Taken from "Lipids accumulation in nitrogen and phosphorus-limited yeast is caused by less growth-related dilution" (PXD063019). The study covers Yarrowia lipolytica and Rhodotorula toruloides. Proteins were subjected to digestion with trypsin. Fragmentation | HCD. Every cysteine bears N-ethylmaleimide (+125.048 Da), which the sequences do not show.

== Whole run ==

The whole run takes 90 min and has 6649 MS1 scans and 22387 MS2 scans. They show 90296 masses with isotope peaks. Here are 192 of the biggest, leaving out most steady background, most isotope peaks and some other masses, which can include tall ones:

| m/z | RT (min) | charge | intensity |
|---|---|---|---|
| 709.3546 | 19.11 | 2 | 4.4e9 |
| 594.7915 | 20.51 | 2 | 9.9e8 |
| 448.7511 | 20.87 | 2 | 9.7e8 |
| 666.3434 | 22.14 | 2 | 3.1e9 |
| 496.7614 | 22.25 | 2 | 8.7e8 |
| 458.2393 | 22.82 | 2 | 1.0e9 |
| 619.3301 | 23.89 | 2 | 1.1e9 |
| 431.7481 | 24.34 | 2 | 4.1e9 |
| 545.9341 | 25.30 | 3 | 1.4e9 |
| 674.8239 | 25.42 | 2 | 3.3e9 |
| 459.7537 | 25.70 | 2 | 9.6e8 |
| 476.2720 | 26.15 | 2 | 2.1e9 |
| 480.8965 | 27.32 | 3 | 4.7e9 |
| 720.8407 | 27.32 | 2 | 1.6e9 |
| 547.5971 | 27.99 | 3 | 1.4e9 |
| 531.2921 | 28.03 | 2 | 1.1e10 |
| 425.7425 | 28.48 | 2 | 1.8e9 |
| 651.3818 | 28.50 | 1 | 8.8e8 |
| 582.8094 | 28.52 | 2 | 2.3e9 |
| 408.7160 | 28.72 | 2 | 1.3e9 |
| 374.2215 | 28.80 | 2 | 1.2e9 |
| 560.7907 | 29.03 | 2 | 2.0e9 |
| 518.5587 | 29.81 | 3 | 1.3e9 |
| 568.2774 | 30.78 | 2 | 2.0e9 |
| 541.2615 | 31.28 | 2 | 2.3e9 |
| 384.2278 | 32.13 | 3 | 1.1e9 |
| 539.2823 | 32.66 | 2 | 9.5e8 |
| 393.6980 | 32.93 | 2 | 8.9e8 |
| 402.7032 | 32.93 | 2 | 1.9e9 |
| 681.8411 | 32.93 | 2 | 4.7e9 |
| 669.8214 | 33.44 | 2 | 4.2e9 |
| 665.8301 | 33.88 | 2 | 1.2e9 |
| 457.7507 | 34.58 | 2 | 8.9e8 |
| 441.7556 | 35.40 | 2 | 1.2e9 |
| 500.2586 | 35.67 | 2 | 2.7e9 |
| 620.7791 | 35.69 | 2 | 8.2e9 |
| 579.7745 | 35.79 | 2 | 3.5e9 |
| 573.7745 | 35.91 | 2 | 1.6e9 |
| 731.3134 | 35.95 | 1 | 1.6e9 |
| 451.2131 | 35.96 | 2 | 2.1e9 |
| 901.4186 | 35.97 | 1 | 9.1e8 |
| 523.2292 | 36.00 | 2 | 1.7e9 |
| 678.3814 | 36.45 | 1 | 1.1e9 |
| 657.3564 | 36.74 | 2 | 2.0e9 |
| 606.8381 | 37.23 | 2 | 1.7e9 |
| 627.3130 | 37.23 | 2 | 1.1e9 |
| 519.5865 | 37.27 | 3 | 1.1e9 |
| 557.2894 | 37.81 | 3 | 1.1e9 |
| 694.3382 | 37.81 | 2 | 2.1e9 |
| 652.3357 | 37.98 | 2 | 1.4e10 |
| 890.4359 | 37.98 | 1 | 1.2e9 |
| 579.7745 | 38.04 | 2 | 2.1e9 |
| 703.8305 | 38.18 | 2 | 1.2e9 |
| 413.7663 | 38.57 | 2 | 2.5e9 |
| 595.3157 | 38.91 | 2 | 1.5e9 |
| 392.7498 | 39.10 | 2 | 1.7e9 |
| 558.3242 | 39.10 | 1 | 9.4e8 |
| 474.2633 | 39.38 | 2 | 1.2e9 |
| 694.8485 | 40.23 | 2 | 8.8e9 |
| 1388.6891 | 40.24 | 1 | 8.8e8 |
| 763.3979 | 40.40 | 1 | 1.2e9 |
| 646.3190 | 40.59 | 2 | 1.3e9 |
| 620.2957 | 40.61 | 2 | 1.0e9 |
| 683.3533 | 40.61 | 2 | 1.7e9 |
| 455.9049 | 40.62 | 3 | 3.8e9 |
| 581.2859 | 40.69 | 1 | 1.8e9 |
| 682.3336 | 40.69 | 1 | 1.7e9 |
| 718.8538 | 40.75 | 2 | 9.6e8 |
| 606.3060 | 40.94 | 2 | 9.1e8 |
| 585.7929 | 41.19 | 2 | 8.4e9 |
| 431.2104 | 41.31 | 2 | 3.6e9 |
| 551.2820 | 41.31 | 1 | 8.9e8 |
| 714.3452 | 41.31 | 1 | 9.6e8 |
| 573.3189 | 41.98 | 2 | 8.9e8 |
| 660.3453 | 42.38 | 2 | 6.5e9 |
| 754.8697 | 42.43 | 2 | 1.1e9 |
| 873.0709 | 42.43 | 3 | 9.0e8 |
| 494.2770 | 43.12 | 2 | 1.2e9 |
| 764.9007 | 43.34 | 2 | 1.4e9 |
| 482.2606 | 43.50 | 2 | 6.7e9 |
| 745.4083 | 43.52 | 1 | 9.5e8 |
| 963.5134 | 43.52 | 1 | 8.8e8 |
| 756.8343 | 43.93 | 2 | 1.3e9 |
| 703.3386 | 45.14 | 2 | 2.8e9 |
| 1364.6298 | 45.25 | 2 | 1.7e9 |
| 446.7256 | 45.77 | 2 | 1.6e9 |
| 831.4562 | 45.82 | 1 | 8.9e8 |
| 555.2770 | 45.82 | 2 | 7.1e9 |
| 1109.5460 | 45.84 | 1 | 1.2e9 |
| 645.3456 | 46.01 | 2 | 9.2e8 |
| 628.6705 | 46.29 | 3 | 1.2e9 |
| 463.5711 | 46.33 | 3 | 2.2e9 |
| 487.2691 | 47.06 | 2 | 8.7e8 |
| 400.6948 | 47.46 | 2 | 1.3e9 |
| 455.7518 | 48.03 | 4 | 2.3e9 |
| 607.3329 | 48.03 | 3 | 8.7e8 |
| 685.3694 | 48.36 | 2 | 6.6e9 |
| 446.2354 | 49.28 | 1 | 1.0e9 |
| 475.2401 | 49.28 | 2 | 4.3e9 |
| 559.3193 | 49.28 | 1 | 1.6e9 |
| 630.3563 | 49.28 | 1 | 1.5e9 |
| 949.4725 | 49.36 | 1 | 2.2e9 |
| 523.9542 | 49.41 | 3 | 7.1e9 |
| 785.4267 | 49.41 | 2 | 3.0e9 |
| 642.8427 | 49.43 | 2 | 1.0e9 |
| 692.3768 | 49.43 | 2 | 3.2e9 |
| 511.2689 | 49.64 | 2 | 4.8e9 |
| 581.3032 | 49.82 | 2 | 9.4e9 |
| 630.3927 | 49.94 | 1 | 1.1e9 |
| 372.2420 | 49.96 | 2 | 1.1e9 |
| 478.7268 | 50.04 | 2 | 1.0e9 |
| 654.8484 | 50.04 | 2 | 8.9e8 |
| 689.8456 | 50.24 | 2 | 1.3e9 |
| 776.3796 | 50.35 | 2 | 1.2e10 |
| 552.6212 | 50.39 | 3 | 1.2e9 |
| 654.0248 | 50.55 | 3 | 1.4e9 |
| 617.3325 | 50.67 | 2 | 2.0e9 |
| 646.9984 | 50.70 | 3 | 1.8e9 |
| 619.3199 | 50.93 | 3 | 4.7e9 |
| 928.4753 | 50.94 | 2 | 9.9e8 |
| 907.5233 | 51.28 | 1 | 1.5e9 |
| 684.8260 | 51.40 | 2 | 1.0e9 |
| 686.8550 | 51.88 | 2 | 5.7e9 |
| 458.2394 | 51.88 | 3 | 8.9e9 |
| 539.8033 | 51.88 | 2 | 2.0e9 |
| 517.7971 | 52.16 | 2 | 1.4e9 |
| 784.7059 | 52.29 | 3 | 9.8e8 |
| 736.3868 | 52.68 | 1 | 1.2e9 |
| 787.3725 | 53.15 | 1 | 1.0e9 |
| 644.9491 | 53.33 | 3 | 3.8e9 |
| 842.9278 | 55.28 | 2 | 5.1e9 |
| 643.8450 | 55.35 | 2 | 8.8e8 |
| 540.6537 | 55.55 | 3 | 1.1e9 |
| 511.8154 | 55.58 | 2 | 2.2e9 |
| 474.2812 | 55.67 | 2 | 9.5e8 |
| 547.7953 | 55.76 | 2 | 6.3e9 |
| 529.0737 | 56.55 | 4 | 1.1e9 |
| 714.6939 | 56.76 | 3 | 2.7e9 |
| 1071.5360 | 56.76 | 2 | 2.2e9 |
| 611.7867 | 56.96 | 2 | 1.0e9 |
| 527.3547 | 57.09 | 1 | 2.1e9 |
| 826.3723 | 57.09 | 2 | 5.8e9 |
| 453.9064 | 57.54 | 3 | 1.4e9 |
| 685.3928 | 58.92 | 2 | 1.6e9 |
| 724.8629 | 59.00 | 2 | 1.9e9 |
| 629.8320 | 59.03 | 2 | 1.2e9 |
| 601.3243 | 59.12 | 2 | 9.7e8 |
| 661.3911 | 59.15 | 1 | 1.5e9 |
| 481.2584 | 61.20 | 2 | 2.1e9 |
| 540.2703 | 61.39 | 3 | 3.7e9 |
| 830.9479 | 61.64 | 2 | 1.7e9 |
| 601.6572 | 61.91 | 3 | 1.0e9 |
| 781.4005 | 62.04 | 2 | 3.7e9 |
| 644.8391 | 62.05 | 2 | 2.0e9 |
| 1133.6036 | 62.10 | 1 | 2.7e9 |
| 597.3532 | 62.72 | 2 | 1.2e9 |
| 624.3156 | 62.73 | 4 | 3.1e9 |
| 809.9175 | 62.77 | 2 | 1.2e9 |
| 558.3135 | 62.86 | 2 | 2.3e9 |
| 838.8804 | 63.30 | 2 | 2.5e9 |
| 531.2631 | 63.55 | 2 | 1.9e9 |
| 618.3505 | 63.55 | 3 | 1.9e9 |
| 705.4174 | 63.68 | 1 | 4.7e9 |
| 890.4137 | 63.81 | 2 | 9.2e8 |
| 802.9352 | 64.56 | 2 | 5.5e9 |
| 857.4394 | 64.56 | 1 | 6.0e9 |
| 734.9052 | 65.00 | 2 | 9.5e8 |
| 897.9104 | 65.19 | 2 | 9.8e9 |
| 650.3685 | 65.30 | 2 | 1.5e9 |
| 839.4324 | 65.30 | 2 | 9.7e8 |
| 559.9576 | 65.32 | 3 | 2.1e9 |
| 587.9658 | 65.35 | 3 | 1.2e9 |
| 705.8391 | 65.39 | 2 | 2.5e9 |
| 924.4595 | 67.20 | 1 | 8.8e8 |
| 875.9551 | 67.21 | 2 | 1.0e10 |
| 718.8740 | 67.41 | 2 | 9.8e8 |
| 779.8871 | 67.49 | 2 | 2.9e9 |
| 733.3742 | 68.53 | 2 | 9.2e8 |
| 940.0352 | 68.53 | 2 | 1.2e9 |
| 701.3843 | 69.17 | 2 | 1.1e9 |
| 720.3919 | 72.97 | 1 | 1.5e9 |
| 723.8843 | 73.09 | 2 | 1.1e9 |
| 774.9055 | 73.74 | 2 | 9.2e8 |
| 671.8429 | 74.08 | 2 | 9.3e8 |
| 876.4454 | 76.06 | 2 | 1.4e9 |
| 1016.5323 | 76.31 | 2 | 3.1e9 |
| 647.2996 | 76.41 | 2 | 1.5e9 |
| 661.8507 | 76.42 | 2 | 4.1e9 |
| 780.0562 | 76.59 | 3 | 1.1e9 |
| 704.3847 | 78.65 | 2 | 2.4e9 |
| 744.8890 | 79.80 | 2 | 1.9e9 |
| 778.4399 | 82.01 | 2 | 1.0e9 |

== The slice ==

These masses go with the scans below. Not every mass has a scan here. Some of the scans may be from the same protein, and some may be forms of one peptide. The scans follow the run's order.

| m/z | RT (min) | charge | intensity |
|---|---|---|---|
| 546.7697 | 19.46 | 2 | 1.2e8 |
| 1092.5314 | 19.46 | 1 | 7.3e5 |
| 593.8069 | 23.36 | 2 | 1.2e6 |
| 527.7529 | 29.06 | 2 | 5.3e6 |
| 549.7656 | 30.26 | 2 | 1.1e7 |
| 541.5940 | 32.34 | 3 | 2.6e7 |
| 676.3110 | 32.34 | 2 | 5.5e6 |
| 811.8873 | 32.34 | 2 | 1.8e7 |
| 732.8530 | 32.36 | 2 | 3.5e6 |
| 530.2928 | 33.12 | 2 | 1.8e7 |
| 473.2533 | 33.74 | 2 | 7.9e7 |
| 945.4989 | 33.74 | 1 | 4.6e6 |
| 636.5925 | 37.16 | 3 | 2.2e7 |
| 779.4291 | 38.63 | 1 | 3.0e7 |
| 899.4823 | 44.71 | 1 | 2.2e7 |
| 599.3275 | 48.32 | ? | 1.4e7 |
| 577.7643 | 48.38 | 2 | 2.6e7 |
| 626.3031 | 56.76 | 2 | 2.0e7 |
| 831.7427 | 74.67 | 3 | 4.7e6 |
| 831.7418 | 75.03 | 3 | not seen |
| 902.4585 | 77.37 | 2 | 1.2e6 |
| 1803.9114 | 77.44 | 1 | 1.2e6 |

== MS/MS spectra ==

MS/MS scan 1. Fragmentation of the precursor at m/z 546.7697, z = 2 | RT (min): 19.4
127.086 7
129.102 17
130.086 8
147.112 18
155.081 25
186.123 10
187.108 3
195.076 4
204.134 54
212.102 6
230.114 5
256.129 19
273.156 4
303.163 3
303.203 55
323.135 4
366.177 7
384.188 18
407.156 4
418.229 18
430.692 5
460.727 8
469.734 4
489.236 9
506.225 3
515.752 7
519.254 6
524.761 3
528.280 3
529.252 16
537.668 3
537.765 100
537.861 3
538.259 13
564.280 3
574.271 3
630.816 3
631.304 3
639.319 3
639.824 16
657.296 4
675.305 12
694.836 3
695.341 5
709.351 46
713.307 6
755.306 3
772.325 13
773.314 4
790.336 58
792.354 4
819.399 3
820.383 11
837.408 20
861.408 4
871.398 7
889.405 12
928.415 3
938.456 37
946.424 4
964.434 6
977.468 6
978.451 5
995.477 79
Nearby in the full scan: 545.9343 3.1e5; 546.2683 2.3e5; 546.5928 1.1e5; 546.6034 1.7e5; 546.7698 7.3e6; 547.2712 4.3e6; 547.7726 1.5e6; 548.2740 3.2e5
Ion assignments: a2 127.09 | y1-H2O 129.10 | y1-NH3 130.09 | y1 147.11 | b2 155.08 | y2-H2O 186.12 | y2-NH3 187.11 | y2 204.13 | internal-TQ-H2O 212.10 | internal-TQ 230.11 | b3 256.13 | y3 303.20 | b4-H2O 366.18 | b4 384.19 | internal-YQD 407.16 | y4 418.23 | y8-H2O^2 460.73 | y8^2 469.73 | y9-H2O^2 489.24 | internal-YQDV 506.23 | y5-H2O 528.28 | precursor-H2O^2 537.77 | precursor-NH3^2 538.26 | b6-H2O 657.30 | b6 675.31 | y6 709.35 | b7-H2O 772.33 | b7-NH3 773.31 | b7 790.34 | y7-H2O 819.40 | y7-NH3 820.38 | y7 837.41 | a8 861.41 | b8-H2O 871.40 | b8 889.41 | b9-H2O 928.42 | y8 938.46 | b9 946.42 | y9-H2O 977.47 | y9-NH3 978.45 | y9 995.48
Best hit: PGTQYQDVGK
Match confidence: 0.99
From: Methionine aminopeptidase (AAT19DRAFT_15609, A0A2T0A7N9)

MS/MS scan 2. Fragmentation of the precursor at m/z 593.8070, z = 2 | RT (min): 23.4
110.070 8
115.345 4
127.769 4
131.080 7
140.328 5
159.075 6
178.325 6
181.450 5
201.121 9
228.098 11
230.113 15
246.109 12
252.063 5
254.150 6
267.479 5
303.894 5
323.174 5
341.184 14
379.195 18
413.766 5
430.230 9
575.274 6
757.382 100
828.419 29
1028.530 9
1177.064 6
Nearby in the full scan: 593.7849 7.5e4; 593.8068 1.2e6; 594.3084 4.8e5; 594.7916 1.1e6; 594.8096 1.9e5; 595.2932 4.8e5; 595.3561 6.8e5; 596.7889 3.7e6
Ion assignments: a2 131.08 | b2 159.08 | y2-NH3 201.12 | b3-H2O 228.10 | b3 246.11 | b4-H2O 341.18 | y7^2 379.20 | b5 430.23 | y7 757.38 | y8 828.42 | y10 1028.53
Best hit: SASLAPQDAQAK
Match confidence: 0.90
From: Mitochondrial import inner membrane translocase subunit TIM13 (FGENESH: predicted gene_13.277, A0A0K3CTN8)

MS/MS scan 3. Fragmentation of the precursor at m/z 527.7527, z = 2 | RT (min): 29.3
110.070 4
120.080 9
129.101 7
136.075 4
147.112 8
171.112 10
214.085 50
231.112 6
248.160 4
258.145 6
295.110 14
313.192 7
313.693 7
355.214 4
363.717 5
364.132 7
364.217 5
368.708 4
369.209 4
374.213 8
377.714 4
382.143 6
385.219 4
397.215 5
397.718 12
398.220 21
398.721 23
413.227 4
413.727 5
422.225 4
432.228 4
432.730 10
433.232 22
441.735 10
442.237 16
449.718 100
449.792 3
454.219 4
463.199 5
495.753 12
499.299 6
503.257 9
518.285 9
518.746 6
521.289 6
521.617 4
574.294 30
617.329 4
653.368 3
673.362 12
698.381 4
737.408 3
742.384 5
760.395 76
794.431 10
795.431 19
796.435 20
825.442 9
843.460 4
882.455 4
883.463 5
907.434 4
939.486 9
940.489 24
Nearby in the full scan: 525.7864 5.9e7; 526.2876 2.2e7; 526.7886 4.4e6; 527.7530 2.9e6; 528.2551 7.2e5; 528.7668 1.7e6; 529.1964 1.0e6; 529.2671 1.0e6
Ion assignments: imm(F) 120.08 | b2-CH4SO 231.11 | internal-SVA 258.15 | b2 295.11 | b3-H2O 364.13 | y4 374.21 | b3 382.14 | y9^2 454.22 | b4-H2O 463.20 | precursor-CH4SO^2 495.75 | y5 503.26 | precursor-H2O^2 518.75 | y6 574.29 | y7 673.36 | y8-H2O 742.38 | y8 760.40 | y9 907.43
Best hit: FM(ox)SVAEAAGR
Match confidence: 0.99
From: Hydantoinase B/oxoprolinase domain-containing protein (AAT19DRAFT_9536, A0A2T0A2F8)

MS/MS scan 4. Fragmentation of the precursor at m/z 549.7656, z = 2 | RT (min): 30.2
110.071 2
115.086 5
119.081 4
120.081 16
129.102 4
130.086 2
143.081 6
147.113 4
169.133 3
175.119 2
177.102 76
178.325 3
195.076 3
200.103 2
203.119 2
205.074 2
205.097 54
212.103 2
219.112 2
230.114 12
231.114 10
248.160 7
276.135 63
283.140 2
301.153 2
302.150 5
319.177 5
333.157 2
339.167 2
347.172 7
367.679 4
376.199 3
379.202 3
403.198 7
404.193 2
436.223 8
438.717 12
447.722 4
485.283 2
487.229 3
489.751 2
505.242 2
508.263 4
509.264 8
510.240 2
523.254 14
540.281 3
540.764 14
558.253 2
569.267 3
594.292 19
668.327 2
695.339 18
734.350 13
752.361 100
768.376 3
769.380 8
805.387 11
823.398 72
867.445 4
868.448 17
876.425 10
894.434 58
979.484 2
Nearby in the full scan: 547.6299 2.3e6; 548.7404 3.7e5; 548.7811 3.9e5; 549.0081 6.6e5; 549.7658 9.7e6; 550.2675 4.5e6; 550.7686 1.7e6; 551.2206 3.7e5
Ion assignments: internal-AA-CO 115.09 | imm(F) 120.08 | y1-H2O 129.10 | y1-NH3 130.09 | internal-AA 143.08 | y1 147.11 | a2 177.10 | internal-AAG 200.10 | b2 205.10 | internal-AGT-H2O 212.10 | internal-FA 219.11 | internal-AGT 230.11 | y2 248.16 | b3 276.14 | internal-AAGT 301.15 | a4 319.18 | y7-H2O^2 339.17 | b4 347.17 | y8-H2O^2 367.68 | a5 376.20 | y3 379.20 | y9-H2O^2 403.20 | b5 404.19 | y4 436.22 | y10-H2O^2 438.72 | y10^2 447.72 | b6-H2O 487.23 | b6 505.24 | y5 523.25 | precursor-H2O^2 540.76 | y6 594.29 | y7 695.34 | y8-H2O 734.35 | y8 752.36 | y9-H2O 805.39 | y9 823.40 | y10-H2O 876.43 | y10 894.43
Best hit: GFAAGTASGMTK
Match confidence: 0.99
From: RHTO0S16e04258g1_1 (RHTO0S_16e04258g, A0A061BE28)

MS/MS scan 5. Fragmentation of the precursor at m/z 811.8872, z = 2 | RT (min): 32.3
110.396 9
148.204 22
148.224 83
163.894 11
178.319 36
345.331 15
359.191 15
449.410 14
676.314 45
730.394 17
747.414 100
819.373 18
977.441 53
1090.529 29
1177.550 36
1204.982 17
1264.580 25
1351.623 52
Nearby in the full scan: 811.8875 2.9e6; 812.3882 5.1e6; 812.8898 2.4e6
Ion assignments: b4 359.19 | y13^2 676.31 | y7 819.37 | y9 977.44 | y10 1090.53 | y11 1177.55 | y12 1264.58 | y13 1351.62
Best hit: SAISSSISAHESTMSK
Match confidence: 0.90
From: Nucleolar GTP-binding protein 2 (FGENESH: predicted gene_5.436, A0A0K3CET4)

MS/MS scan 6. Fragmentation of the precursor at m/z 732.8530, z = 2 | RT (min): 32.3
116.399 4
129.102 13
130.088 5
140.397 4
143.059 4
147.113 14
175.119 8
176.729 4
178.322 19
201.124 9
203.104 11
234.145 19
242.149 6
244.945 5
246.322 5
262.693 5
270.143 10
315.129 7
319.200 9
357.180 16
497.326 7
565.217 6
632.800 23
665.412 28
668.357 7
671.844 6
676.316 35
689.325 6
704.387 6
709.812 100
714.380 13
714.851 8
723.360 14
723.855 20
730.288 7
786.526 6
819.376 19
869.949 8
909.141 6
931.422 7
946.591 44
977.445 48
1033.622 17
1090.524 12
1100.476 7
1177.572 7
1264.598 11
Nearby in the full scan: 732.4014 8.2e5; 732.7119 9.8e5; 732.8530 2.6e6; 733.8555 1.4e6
Against scan 5, the neutral mass is about 158.07 Da lighter. The two peak together, so the shorter may have broken off the longer in the ion source. Shared peaks include scan 5's y7, y9, y10, y11, y12 and y13^2. Shifted by that mass: that scan's b4 to 201.12 (b2 here).
Ion assignments: y1-H2O 129.10 | y1-NH3 130.09 | y1 147.11 | b2 201.12 | y2 234.15 | b3-H2O 270.14 | b4-H2O 357.18 | y12^2 632.80 | y13^2 676.32 | precursor-H2O^2 723.86 | y7 819.38 | y9 977.45 | y10 1090.52 | y11 1177.57 | y12 1264.60
Best hit: ISSSISAHESTMSK
Match confidence: 0.99
From: Nucleolar GTP-binding protein 2 (FGENESH: predicted gene_5.436, A0A0K3CET4)

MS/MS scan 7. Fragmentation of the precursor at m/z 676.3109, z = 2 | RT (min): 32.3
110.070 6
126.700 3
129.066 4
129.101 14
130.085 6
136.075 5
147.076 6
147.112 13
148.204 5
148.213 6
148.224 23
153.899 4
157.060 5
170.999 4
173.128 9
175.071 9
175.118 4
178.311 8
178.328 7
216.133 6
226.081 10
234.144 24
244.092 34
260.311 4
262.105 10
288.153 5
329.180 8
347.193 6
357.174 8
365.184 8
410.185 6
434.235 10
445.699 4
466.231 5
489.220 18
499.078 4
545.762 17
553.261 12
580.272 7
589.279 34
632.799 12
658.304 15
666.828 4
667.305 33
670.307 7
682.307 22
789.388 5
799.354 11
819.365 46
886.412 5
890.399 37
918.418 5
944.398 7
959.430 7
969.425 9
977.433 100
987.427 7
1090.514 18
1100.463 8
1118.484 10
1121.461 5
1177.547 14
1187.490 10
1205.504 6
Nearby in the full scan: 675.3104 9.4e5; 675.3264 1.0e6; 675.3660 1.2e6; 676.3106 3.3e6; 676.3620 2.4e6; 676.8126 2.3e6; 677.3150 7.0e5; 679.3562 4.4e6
Against scan 6, the neutral mass is about 113.08 Da lighter. The two peak together, so the shorter may have broken off the longer in the ion source. The peaks in common include that scan's y1, y2, y7, y9, y10, y11 and y12^2.
Ion assignments: imm(H) 110.07 | y1-H2O 129.10 | y1-NH3 130.09 | a2 147.08 | y1 147.11 | b2-H2O 157.06 | b2 175.07 | y2-H2O 216.13 | y2 234.14 | b3-H2O 244.09 | b3 262.11 | internal-SSI 288.15 | b4-H2O 357.17 | y3 365.18 | y7^2 410.19 | y8^2 445.70 | y4 466.23 | y9^2 489.22 | y10^2 545.76 | y5 553.26 | y11-H2O^2 580.27 | y11^2 589.28 | y12^2 632.80 | precursor-H2O^2 667.31 | b7 670.31 | y6 682.31 | b8 799.35 | y7 819.37 | y8 890.40 | y9-H2O 959.43 | b10-H2O 969.43 | y9 977.43 | b10 987.43 | y10 1090.51 | b11-H2O 1100.46 | b11 1118.48 | y11 1177.55 | b12-H2O 1187.49 | b12 1205.50
Best hit: SSSISAHESTMSK
Match confidence: 0.99
From: Nucleolar GTP-binding protein 2 (FGENESH: predicted gene_5.436, A0A0K3CET4)

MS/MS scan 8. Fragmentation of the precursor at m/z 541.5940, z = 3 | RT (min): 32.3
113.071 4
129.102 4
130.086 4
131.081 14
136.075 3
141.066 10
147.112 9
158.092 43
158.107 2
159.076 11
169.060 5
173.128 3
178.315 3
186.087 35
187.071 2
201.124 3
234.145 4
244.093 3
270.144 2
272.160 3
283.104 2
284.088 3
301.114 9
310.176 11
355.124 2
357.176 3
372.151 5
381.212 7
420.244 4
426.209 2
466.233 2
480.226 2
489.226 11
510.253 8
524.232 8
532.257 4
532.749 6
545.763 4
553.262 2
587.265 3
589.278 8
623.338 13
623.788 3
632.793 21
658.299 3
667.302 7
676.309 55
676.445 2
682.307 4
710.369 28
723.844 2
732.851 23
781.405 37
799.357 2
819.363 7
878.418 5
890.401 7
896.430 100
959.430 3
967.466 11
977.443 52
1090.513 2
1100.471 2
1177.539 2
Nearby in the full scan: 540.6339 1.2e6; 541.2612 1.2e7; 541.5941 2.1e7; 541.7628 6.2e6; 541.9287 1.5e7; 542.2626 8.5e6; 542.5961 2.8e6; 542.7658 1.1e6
Same neutral mass as scan 5, in a different charge state and at about the same time. Recurring here: that scan's y7, y9, y10, y11 and y13^2.
Ion assignments: y1-H2O 129.10 | y1-NH3 130.09 | a2 131.08 | b2-H2O 141.07 | y1 147.11 | b2 159.08 | internal-IS-CO 173.13 | internal-IS 201.12 | y2 234.15 | b3 272.16 | y4 466.23 | y10^2 545.76 | y5 553.26 | y11^2 589.28 | y12-H2O^2 623.79 | y12^2 632.79 | y13-H2O^2 667.30 | y13^2 676.31 | y6 682.31 | y14-H2O^2 723.84 | y14^2 732.85 | y7 819.36 | y8 890.40 | y9-H2O 959.43 | y9 977.44 | y10 1090.51 | y11 1177.54
Best hit: SAISSSISAHESTMSK
Match confidence: 0.99
From: Nucleolar GTP-binding protein 2 (FGENESH: predicted gene_5.436, A0A0K3CET4)
Further peaks fit a co-eluting peptide: NADASLEAYK (2+), giving b2 186.09 | b3 301.11 | y2 310.18 | b4 372.15 | y3 381.21 | y4 510.25 | y5 623.34 | y6 710.37 | y7 781.41 | y8 896.43 | y9 967.47

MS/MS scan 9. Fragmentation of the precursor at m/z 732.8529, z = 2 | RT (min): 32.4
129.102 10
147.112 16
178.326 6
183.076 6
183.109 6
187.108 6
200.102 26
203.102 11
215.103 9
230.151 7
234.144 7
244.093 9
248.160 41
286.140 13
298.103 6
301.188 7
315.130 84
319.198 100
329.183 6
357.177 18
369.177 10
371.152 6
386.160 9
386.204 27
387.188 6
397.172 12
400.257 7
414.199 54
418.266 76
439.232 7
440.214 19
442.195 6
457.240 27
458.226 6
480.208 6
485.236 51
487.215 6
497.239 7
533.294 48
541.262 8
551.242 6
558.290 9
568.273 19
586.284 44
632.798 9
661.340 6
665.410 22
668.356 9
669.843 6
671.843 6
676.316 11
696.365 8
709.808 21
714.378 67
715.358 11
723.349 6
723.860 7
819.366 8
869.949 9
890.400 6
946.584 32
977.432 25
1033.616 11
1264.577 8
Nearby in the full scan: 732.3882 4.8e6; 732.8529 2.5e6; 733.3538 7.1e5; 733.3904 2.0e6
The same precursor as scan 6 and at about the same time. Shared peaks include scan 6's y1, y2, y7, y9, y12, y12^2 and y13^2.
Ion assignments: y1-H2O 129.10 | y1 147.11 | y2 234.14 | b4-H2O 357.18 | y12^2 632.80 | y13^2 676.32 | y7 819.37 | y8 890.40 | y9 977.43 | y12 1264.58
Best hit: ISSSISAHESTMSK
Match confidence: 0.90
From: Nucleolar GTP-binding protein 2 (FGENESH: predicted gene_5.436, A0A0K3CET4)

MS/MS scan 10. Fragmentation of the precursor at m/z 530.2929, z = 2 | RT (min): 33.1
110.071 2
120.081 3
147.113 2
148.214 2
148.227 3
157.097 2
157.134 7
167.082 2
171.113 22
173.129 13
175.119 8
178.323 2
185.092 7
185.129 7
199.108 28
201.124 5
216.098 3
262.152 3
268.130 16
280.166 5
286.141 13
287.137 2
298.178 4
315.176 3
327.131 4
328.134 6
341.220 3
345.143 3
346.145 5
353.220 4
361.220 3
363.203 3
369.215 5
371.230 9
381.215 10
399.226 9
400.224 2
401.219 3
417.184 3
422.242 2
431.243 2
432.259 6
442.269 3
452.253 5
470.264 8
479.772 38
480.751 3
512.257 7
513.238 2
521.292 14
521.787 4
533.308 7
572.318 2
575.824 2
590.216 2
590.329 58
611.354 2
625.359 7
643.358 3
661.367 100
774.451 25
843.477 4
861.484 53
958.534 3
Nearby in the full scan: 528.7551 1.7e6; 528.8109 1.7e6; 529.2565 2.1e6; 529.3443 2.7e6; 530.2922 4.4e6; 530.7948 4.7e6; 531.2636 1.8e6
Ion assignments: internal-PS-CO 157.10 | internal-IA-CO 157.13 | internal-PS-H2O 167.08 | a2 171.11 | internal-SI-CO 173.13 | y1 175.12 | internal-PS 185.09 | internal-IA 185.13 | b2 199.11 | internal-SI 201.12 | y2 262.15 | b3-H2O 268.13 | internal-PSI-H2O 280.17 | b3 286.14 | internal-PSI 298.18 | y3 361.22 | internal-PSIA 369.22 | a4 371.23 | b4-H2O 381.22 | b4 399.23 | y9-H2O^2 422.24 | y9^2 431.24 | y4 432.26 | a5 442.27 | b5-H2O 452.25 | b5 470.26 | y10^2 479.77 | precursor-H2O^2 521.29 | precursor-NH3^2 521.79 | y5 533.31 | y6-H2O 572.32 | y6 590.33 | y7-H2O 643.36 | y7 661.37 | y8 774.45 | y9-H2O 843.48 | y9 861.48 | y10 958.53
Best hit: TPSIAGTAVSR
Match confidence: 0.99
From: ubiquitinyl hydrolase 1 (FGENESH: predicted gene_1.589, A0A0K3C7C3)

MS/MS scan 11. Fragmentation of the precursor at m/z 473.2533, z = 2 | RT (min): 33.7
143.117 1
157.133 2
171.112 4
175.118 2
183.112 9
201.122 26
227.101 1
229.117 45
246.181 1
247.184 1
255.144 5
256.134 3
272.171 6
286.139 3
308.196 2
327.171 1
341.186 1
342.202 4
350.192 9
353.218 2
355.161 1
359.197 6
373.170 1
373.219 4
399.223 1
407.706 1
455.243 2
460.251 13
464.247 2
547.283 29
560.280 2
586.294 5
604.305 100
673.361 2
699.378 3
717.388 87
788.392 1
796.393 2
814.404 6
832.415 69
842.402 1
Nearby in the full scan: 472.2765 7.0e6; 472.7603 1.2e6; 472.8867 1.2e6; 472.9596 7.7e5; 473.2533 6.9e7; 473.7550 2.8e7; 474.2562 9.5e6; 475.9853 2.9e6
Ion assignments: internal-LG-CO 143.12 | internal-LG 171.11 | y1 175.12 | a2 201.12 | b2 229.12 | y2-NH3 255.14 | y2 272.17 | internal-DLG 286.14 | b3 342.20 | y7-H2O^2 350.19 | y7^2 359.20 | internal-DLGS 373.17 | y3 373.22 | b4 399.22 | y8-H2O^2 407.71 | y4 460.25 | precursor-H2O^2 464.25 | y5 547.28 | y6-H2O 586.29 | y6 604.31 | y7-H2O 699.38 | y7 717.39 | y8-H2O 814.40 | y8 832.42
Best hit: IDLGSSTPR
Match confidence: 0.99
From: Nucleolar GTP-binding protein 2 (FGENESH: predicted gene_5.436, A0A0K3CET4)

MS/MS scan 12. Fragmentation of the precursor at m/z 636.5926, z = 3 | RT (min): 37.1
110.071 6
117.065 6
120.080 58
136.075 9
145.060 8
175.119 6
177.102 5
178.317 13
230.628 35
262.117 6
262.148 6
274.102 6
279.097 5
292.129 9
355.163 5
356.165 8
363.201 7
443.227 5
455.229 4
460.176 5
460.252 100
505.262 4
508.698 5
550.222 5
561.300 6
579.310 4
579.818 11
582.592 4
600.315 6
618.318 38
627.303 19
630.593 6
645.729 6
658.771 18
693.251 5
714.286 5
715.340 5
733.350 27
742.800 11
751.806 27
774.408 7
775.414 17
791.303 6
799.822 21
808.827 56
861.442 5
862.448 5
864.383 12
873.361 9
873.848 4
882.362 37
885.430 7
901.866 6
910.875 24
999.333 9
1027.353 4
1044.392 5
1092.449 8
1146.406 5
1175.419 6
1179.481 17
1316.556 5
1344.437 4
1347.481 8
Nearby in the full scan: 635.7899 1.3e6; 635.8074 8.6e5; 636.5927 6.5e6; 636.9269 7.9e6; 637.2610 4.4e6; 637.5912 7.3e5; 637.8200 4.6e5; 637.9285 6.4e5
Ion assignments: imm(H) 110.07 | a2 117.07 | imm(F) 120.08 | b2 145.06 | y1 175.12 | y4^2 230.63 | internal-FN 262.12 | y2 262.15 | internal-DGT 274.10 | b3 292.13 | y3 363.20 | y4-NH3 443.23 | y4 460.25 | y5 561.30 | y6-H2O 600.32 | y6 618.32 | precursor-H2O^3 630.59 | b11^2 645.73 | y11^2 658.77 | y12-H2O^2 714.29 | y7-H2O 715.34 | y7 733.35 | y13-H2O^2 742.80 | y13^2 751.81 | y14-H2O^2 799.82 | y14^2 808.83 | y8 864.38 | y15-H2O^2 873.36 | y15-NH3^2 873.85 | y15^2 882.36 | y16-H2O^2 901.87 | y16^2 910.88 | b9-NH3 1027.35 | b9 1044.39 | y9 1092.45 | b10 1175.42 | y10 1179.48 | y11 1316.56 | b12 1347.48
Best hit: SGFNGEHSCMDGTPTSR
Match confidence: 0.99
From: Nucleolar GTP-binding protein 2 (FGENESH: predicted gene_5.436, A0A0K3CET4)

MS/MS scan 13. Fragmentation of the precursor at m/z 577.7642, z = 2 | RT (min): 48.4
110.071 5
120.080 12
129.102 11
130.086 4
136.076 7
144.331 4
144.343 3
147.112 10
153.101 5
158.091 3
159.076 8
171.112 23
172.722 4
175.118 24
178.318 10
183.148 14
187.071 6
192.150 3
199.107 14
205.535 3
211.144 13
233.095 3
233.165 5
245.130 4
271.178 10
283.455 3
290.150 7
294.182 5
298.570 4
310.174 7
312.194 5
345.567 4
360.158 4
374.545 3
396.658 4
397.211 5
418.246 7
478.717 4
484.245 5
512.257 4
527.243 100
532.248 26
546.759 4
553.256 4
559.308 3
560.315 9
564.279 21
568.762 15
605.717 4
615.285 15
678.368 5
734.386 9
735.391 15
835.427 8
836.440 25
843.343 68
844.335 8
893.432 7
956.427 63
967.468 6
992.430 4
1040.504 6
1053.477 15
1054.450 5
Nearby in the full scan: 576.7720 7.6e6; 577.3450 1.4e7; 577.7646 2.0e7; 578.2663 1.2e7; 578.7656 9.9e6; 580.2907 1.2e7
Ion assignments: y1-H2O 129.10 | y1-NH3 130.09 | imm(Y) 136.08 | y1 147.11 | a2 171.11 | internal-PL-CO 183.15 | b2 199.11 | internal-PL 211.14 | b3-H2O 294.18 | y2 310.17 | b3 312.19 | y3 397.21 | y7^2 478.72 | y4 484.25 | y8^2 527.24 | precursor-H2O^2 568.76 | y5 615.29 | y6 843.34 | y7 956.43 | y8 1053.48
Best hit: TPLCMSSYK
Match confidence: 0.99
From: Nucleolar GTP-binding protein 2 (FGENESH: predicted gene_5.436, A0A0K3CET4)

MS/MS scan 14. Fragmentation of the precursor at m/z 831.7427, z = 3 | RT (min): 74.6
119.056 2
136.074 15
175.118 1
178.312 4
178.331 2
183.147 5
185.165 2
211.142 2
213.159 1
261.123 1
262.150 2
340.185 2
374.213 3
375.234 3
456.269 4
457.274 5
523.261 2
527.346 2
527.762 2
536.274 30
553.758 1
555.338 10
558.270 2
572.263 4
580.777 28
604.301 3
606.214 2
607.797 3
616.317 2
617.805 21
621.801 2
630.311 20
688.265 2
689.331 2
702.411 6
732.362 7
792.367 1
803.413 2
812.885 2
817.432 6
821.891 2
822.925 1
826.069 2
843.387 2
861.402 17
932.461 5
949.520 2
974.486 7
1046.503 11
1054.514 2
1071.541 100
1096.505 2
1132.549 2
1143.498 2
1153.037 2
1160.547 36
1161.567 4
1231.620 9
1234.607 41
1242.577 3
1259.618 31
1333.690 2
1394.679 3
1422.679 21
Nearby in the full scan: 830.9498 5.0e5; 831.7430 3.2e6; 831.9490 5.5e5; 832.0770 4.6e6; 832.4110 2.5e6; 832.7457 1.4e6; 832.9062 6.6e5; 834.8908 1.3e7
Ion assignments: imm(Y) 136.07 | y1 175.12 | internal-PI-CO 183.15 | internal-IV-CO 185.17 | internal-PI 211.14 | internal-IV 213.16 | internal-YP 261.12 | y2 262.15 | internal-PIE 340.19 | y3 375.23 | b3 456.27 | a4 527.35 | y9-NH3^2 527.76 | y9^2 536.27 | b4 555.34 | b9-NH3^2 572.26 | b9^2 580.78 | y5 604.30 | y10^2 617.81 | b10-NH3^2 621.80 | b10^2 630.31 | b5 702.41 | y6 732.36 | b6 817.43 | precursor-NH3^3 826.07 | y7-H2O 843.39 | y7 861.40 | b7 932.46 | y8 974.49 | b8 1046.50 | y9-NH3 1054.51 | y9 1071.54 | a9 1132.55 | b9 1160.55 | a10 1231.62 | y10 1234.61 | b10-NH3 1242.58 | b10 1259.62 | a11 1394.68 | b11 1422.68
Best hit: RWIVFDDNNVYPIEQNDISR
Match confidence: 0.99
From: ubiquitinyl hydrolase 1 (FGENESH: predicted gene_1.589, A0A0K3C7C3)

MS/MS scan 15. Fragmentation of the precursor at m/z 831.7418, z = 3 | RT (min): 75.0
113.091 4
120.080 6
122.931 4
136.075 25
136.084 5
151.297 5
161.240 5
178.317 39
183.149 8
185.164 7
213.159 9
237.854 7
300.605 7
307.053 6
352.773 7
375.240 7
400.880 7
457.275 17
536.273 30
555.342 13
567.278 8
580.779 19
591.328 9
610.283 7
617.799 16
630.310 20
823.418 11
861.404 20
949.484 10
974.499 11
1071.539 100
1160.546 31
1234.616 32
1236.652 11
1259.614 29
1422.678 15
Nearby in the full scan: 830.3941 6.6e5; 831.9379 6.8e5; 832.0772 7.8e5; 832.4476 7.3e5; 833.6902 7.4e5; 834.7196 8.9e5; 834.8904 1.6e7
The same precursor as scan 14 and at about the same time. Shared peaks include that scan's b11, y3, y7, y8, y9, y9^2, y10 and y10^2.
Ion assignments: imm(F) 120.08 | imm(Y) 136.08 | internal-IV-CO 185.16 | internal-IV 213.16 | y3 375.24 | y9^2 536.27 | b4 555.34 | b9^2 580.78 | y10^2 617.80 | b10^2 630.31 | y7 861.40 | y8 974.50 | y9 1071.54 | b9 1160.55 | y10 1234.62 | b10 1259.61 | b11 1422.68
Best hit: RWIVFDDNNVYPIEQNDISR
Match confidence: 0.90
From: ubiquitinyl hydrolase 1 (FGENESH: predicted gene_1.589, A0A0K3C7C3)

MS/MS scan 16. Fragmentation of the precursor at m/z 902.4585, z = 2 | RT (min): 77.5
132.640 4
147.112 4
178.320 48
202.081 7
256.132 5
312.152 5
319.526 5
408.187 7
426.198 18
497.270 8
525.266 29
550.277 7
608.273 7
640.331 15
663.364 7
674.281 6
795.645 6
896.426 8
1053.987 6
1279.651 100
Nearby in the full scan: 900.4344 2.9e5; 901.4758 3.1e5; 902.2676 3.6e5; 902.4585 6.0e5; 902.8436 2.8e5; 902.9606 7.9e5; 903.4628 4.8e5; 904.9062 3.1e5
Ion assignments: y1 147.11 | internal-SN 202.08 | b3 312.15 | b4-H2O 408.19 | b4 426.20 | a5 497.27 | b5 525.27 | y6 550.28 | y12^2 640.33 | y7 663.36 | y12 1279.65
Best hit: (pyro)-QLSNVPQDYILSAGTSK
Match confidence: 0.90
From: Nucleolar GTP-binding protein 2 (FGENESH: predicted gene_5.436, A0A0K3CET4)

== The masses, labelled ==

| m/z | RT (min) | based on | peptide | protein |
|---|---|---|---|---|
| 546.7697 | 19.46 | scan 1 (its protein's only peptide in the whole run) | PGTQYQDVGK | Methionine aminopeptidase (A0A2T0A7N9) (rests on one peptide) |
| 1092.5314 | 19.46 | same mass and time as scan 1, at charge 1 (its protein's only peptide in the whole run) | PGTQYQDVGK | Methionine aminopeptidase (A0A2T0A7N9) (rests on one peptide) |
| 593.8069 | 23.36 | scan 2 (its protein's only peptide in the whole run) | SASLAPQDAQAK | Mitochondrial import inner membrane translocase subunit TIM13 (A0A0K3CTN8) (rests on one peptide) |
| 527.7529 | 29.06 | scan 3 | FM(ox)SVAEAAGR | Hydantoinase B/oxoprolinase domain-containing protein (A0A2T0A2F8) |
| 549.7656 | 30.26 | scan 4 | GFAAGTASGMTK | RHTO0S16e04258g1_1 (A0A061BE28) |
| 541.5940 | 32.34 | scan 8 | SAISSSISAHESTMSK | Nucleolar GTP-binding protein 2 (A0A0K3CET4) |
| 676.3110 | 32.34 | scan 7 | SSSISAHESTMSK | Nucleolar GTP-binding protein 2 (A0A0K3CET4) |
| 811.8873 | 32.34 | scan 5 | SAISSSISAHESTMSK | Nucleolar GTP-binding protein 2 (A0A0K3CET4) |
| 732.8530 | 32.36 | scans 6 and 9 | ISSSISAHESTMSK | Nucleolar GTP-binding protein 2 (A0A0K3CET4) |
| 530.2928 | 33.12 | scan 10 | TPSIAGTAVSR | ubiquitinyl hydrolase 1 (A0A0K3C7C3) |
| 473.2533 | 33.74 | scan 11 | IDLGSSTPR | Nucleolar GTP-binding protein 2 (A0A0K3CET4) |
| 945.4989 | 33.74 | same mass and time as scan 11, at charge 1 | IDLGSSTPR | Nucleolar GTP-binding protein 2 (A0A0K3CET4) |
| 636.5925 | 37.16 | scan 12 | SGFNGEHSCMDGTPTSR | Nucleolar GTP-binding protein 2 (A0A0K3CET4) |
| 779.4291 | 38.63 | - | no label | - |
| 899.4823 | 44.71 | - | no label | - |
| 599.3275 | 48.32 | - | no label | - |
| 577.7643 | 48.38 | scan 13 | TPLCMSSYK | Nucleolar GTP-binding protein 2 (A0A0K3CET4) |
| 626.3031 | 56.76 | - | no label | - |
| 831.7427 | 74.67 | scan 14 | RWIVFDDNNVYPIEQNDISR | ubiquitinyl hydrolase 1 (A0A0K3C7C3) |
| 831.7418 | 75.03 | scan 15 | RWIVFDDNNVYPIEQNDISR | ubiquitinyl hydrolase 1 (A0A0K3C7C3) |
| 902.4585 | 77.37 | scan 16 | (pyro)-QLSNVPQDYILSAGTSK | Nucleolar GTP-binding protein 2 (A0A0K3CET4) |
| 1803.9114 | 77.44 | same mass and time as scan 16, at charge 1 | (pyro)-QLSNVPQDYILSAGTSK | Nucleolar GTP-binding protein 2 (A0A0K3CET4) |

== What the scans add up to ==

- Scans 5, 6, 7, 8, 9, 11, 12, 13 and 16: 7 peptides of Nucleolar GTP-binding protein 2 (FGENESH: predicted gene_5.436, A0A0K3CET4). These scans cover residues 326-342, 968-976, 1128-1144, 1158-1166 and 1187-1202 of its 1427 residues.
- Scans 10, 14 and 15: 2 peptides of ubiquitinyl hydrolase 1 (FGENESH: predicted gene_1.589, A0A0K3C7C3). These scans cover residues 497-516 and 549-559 of its 1037 residues.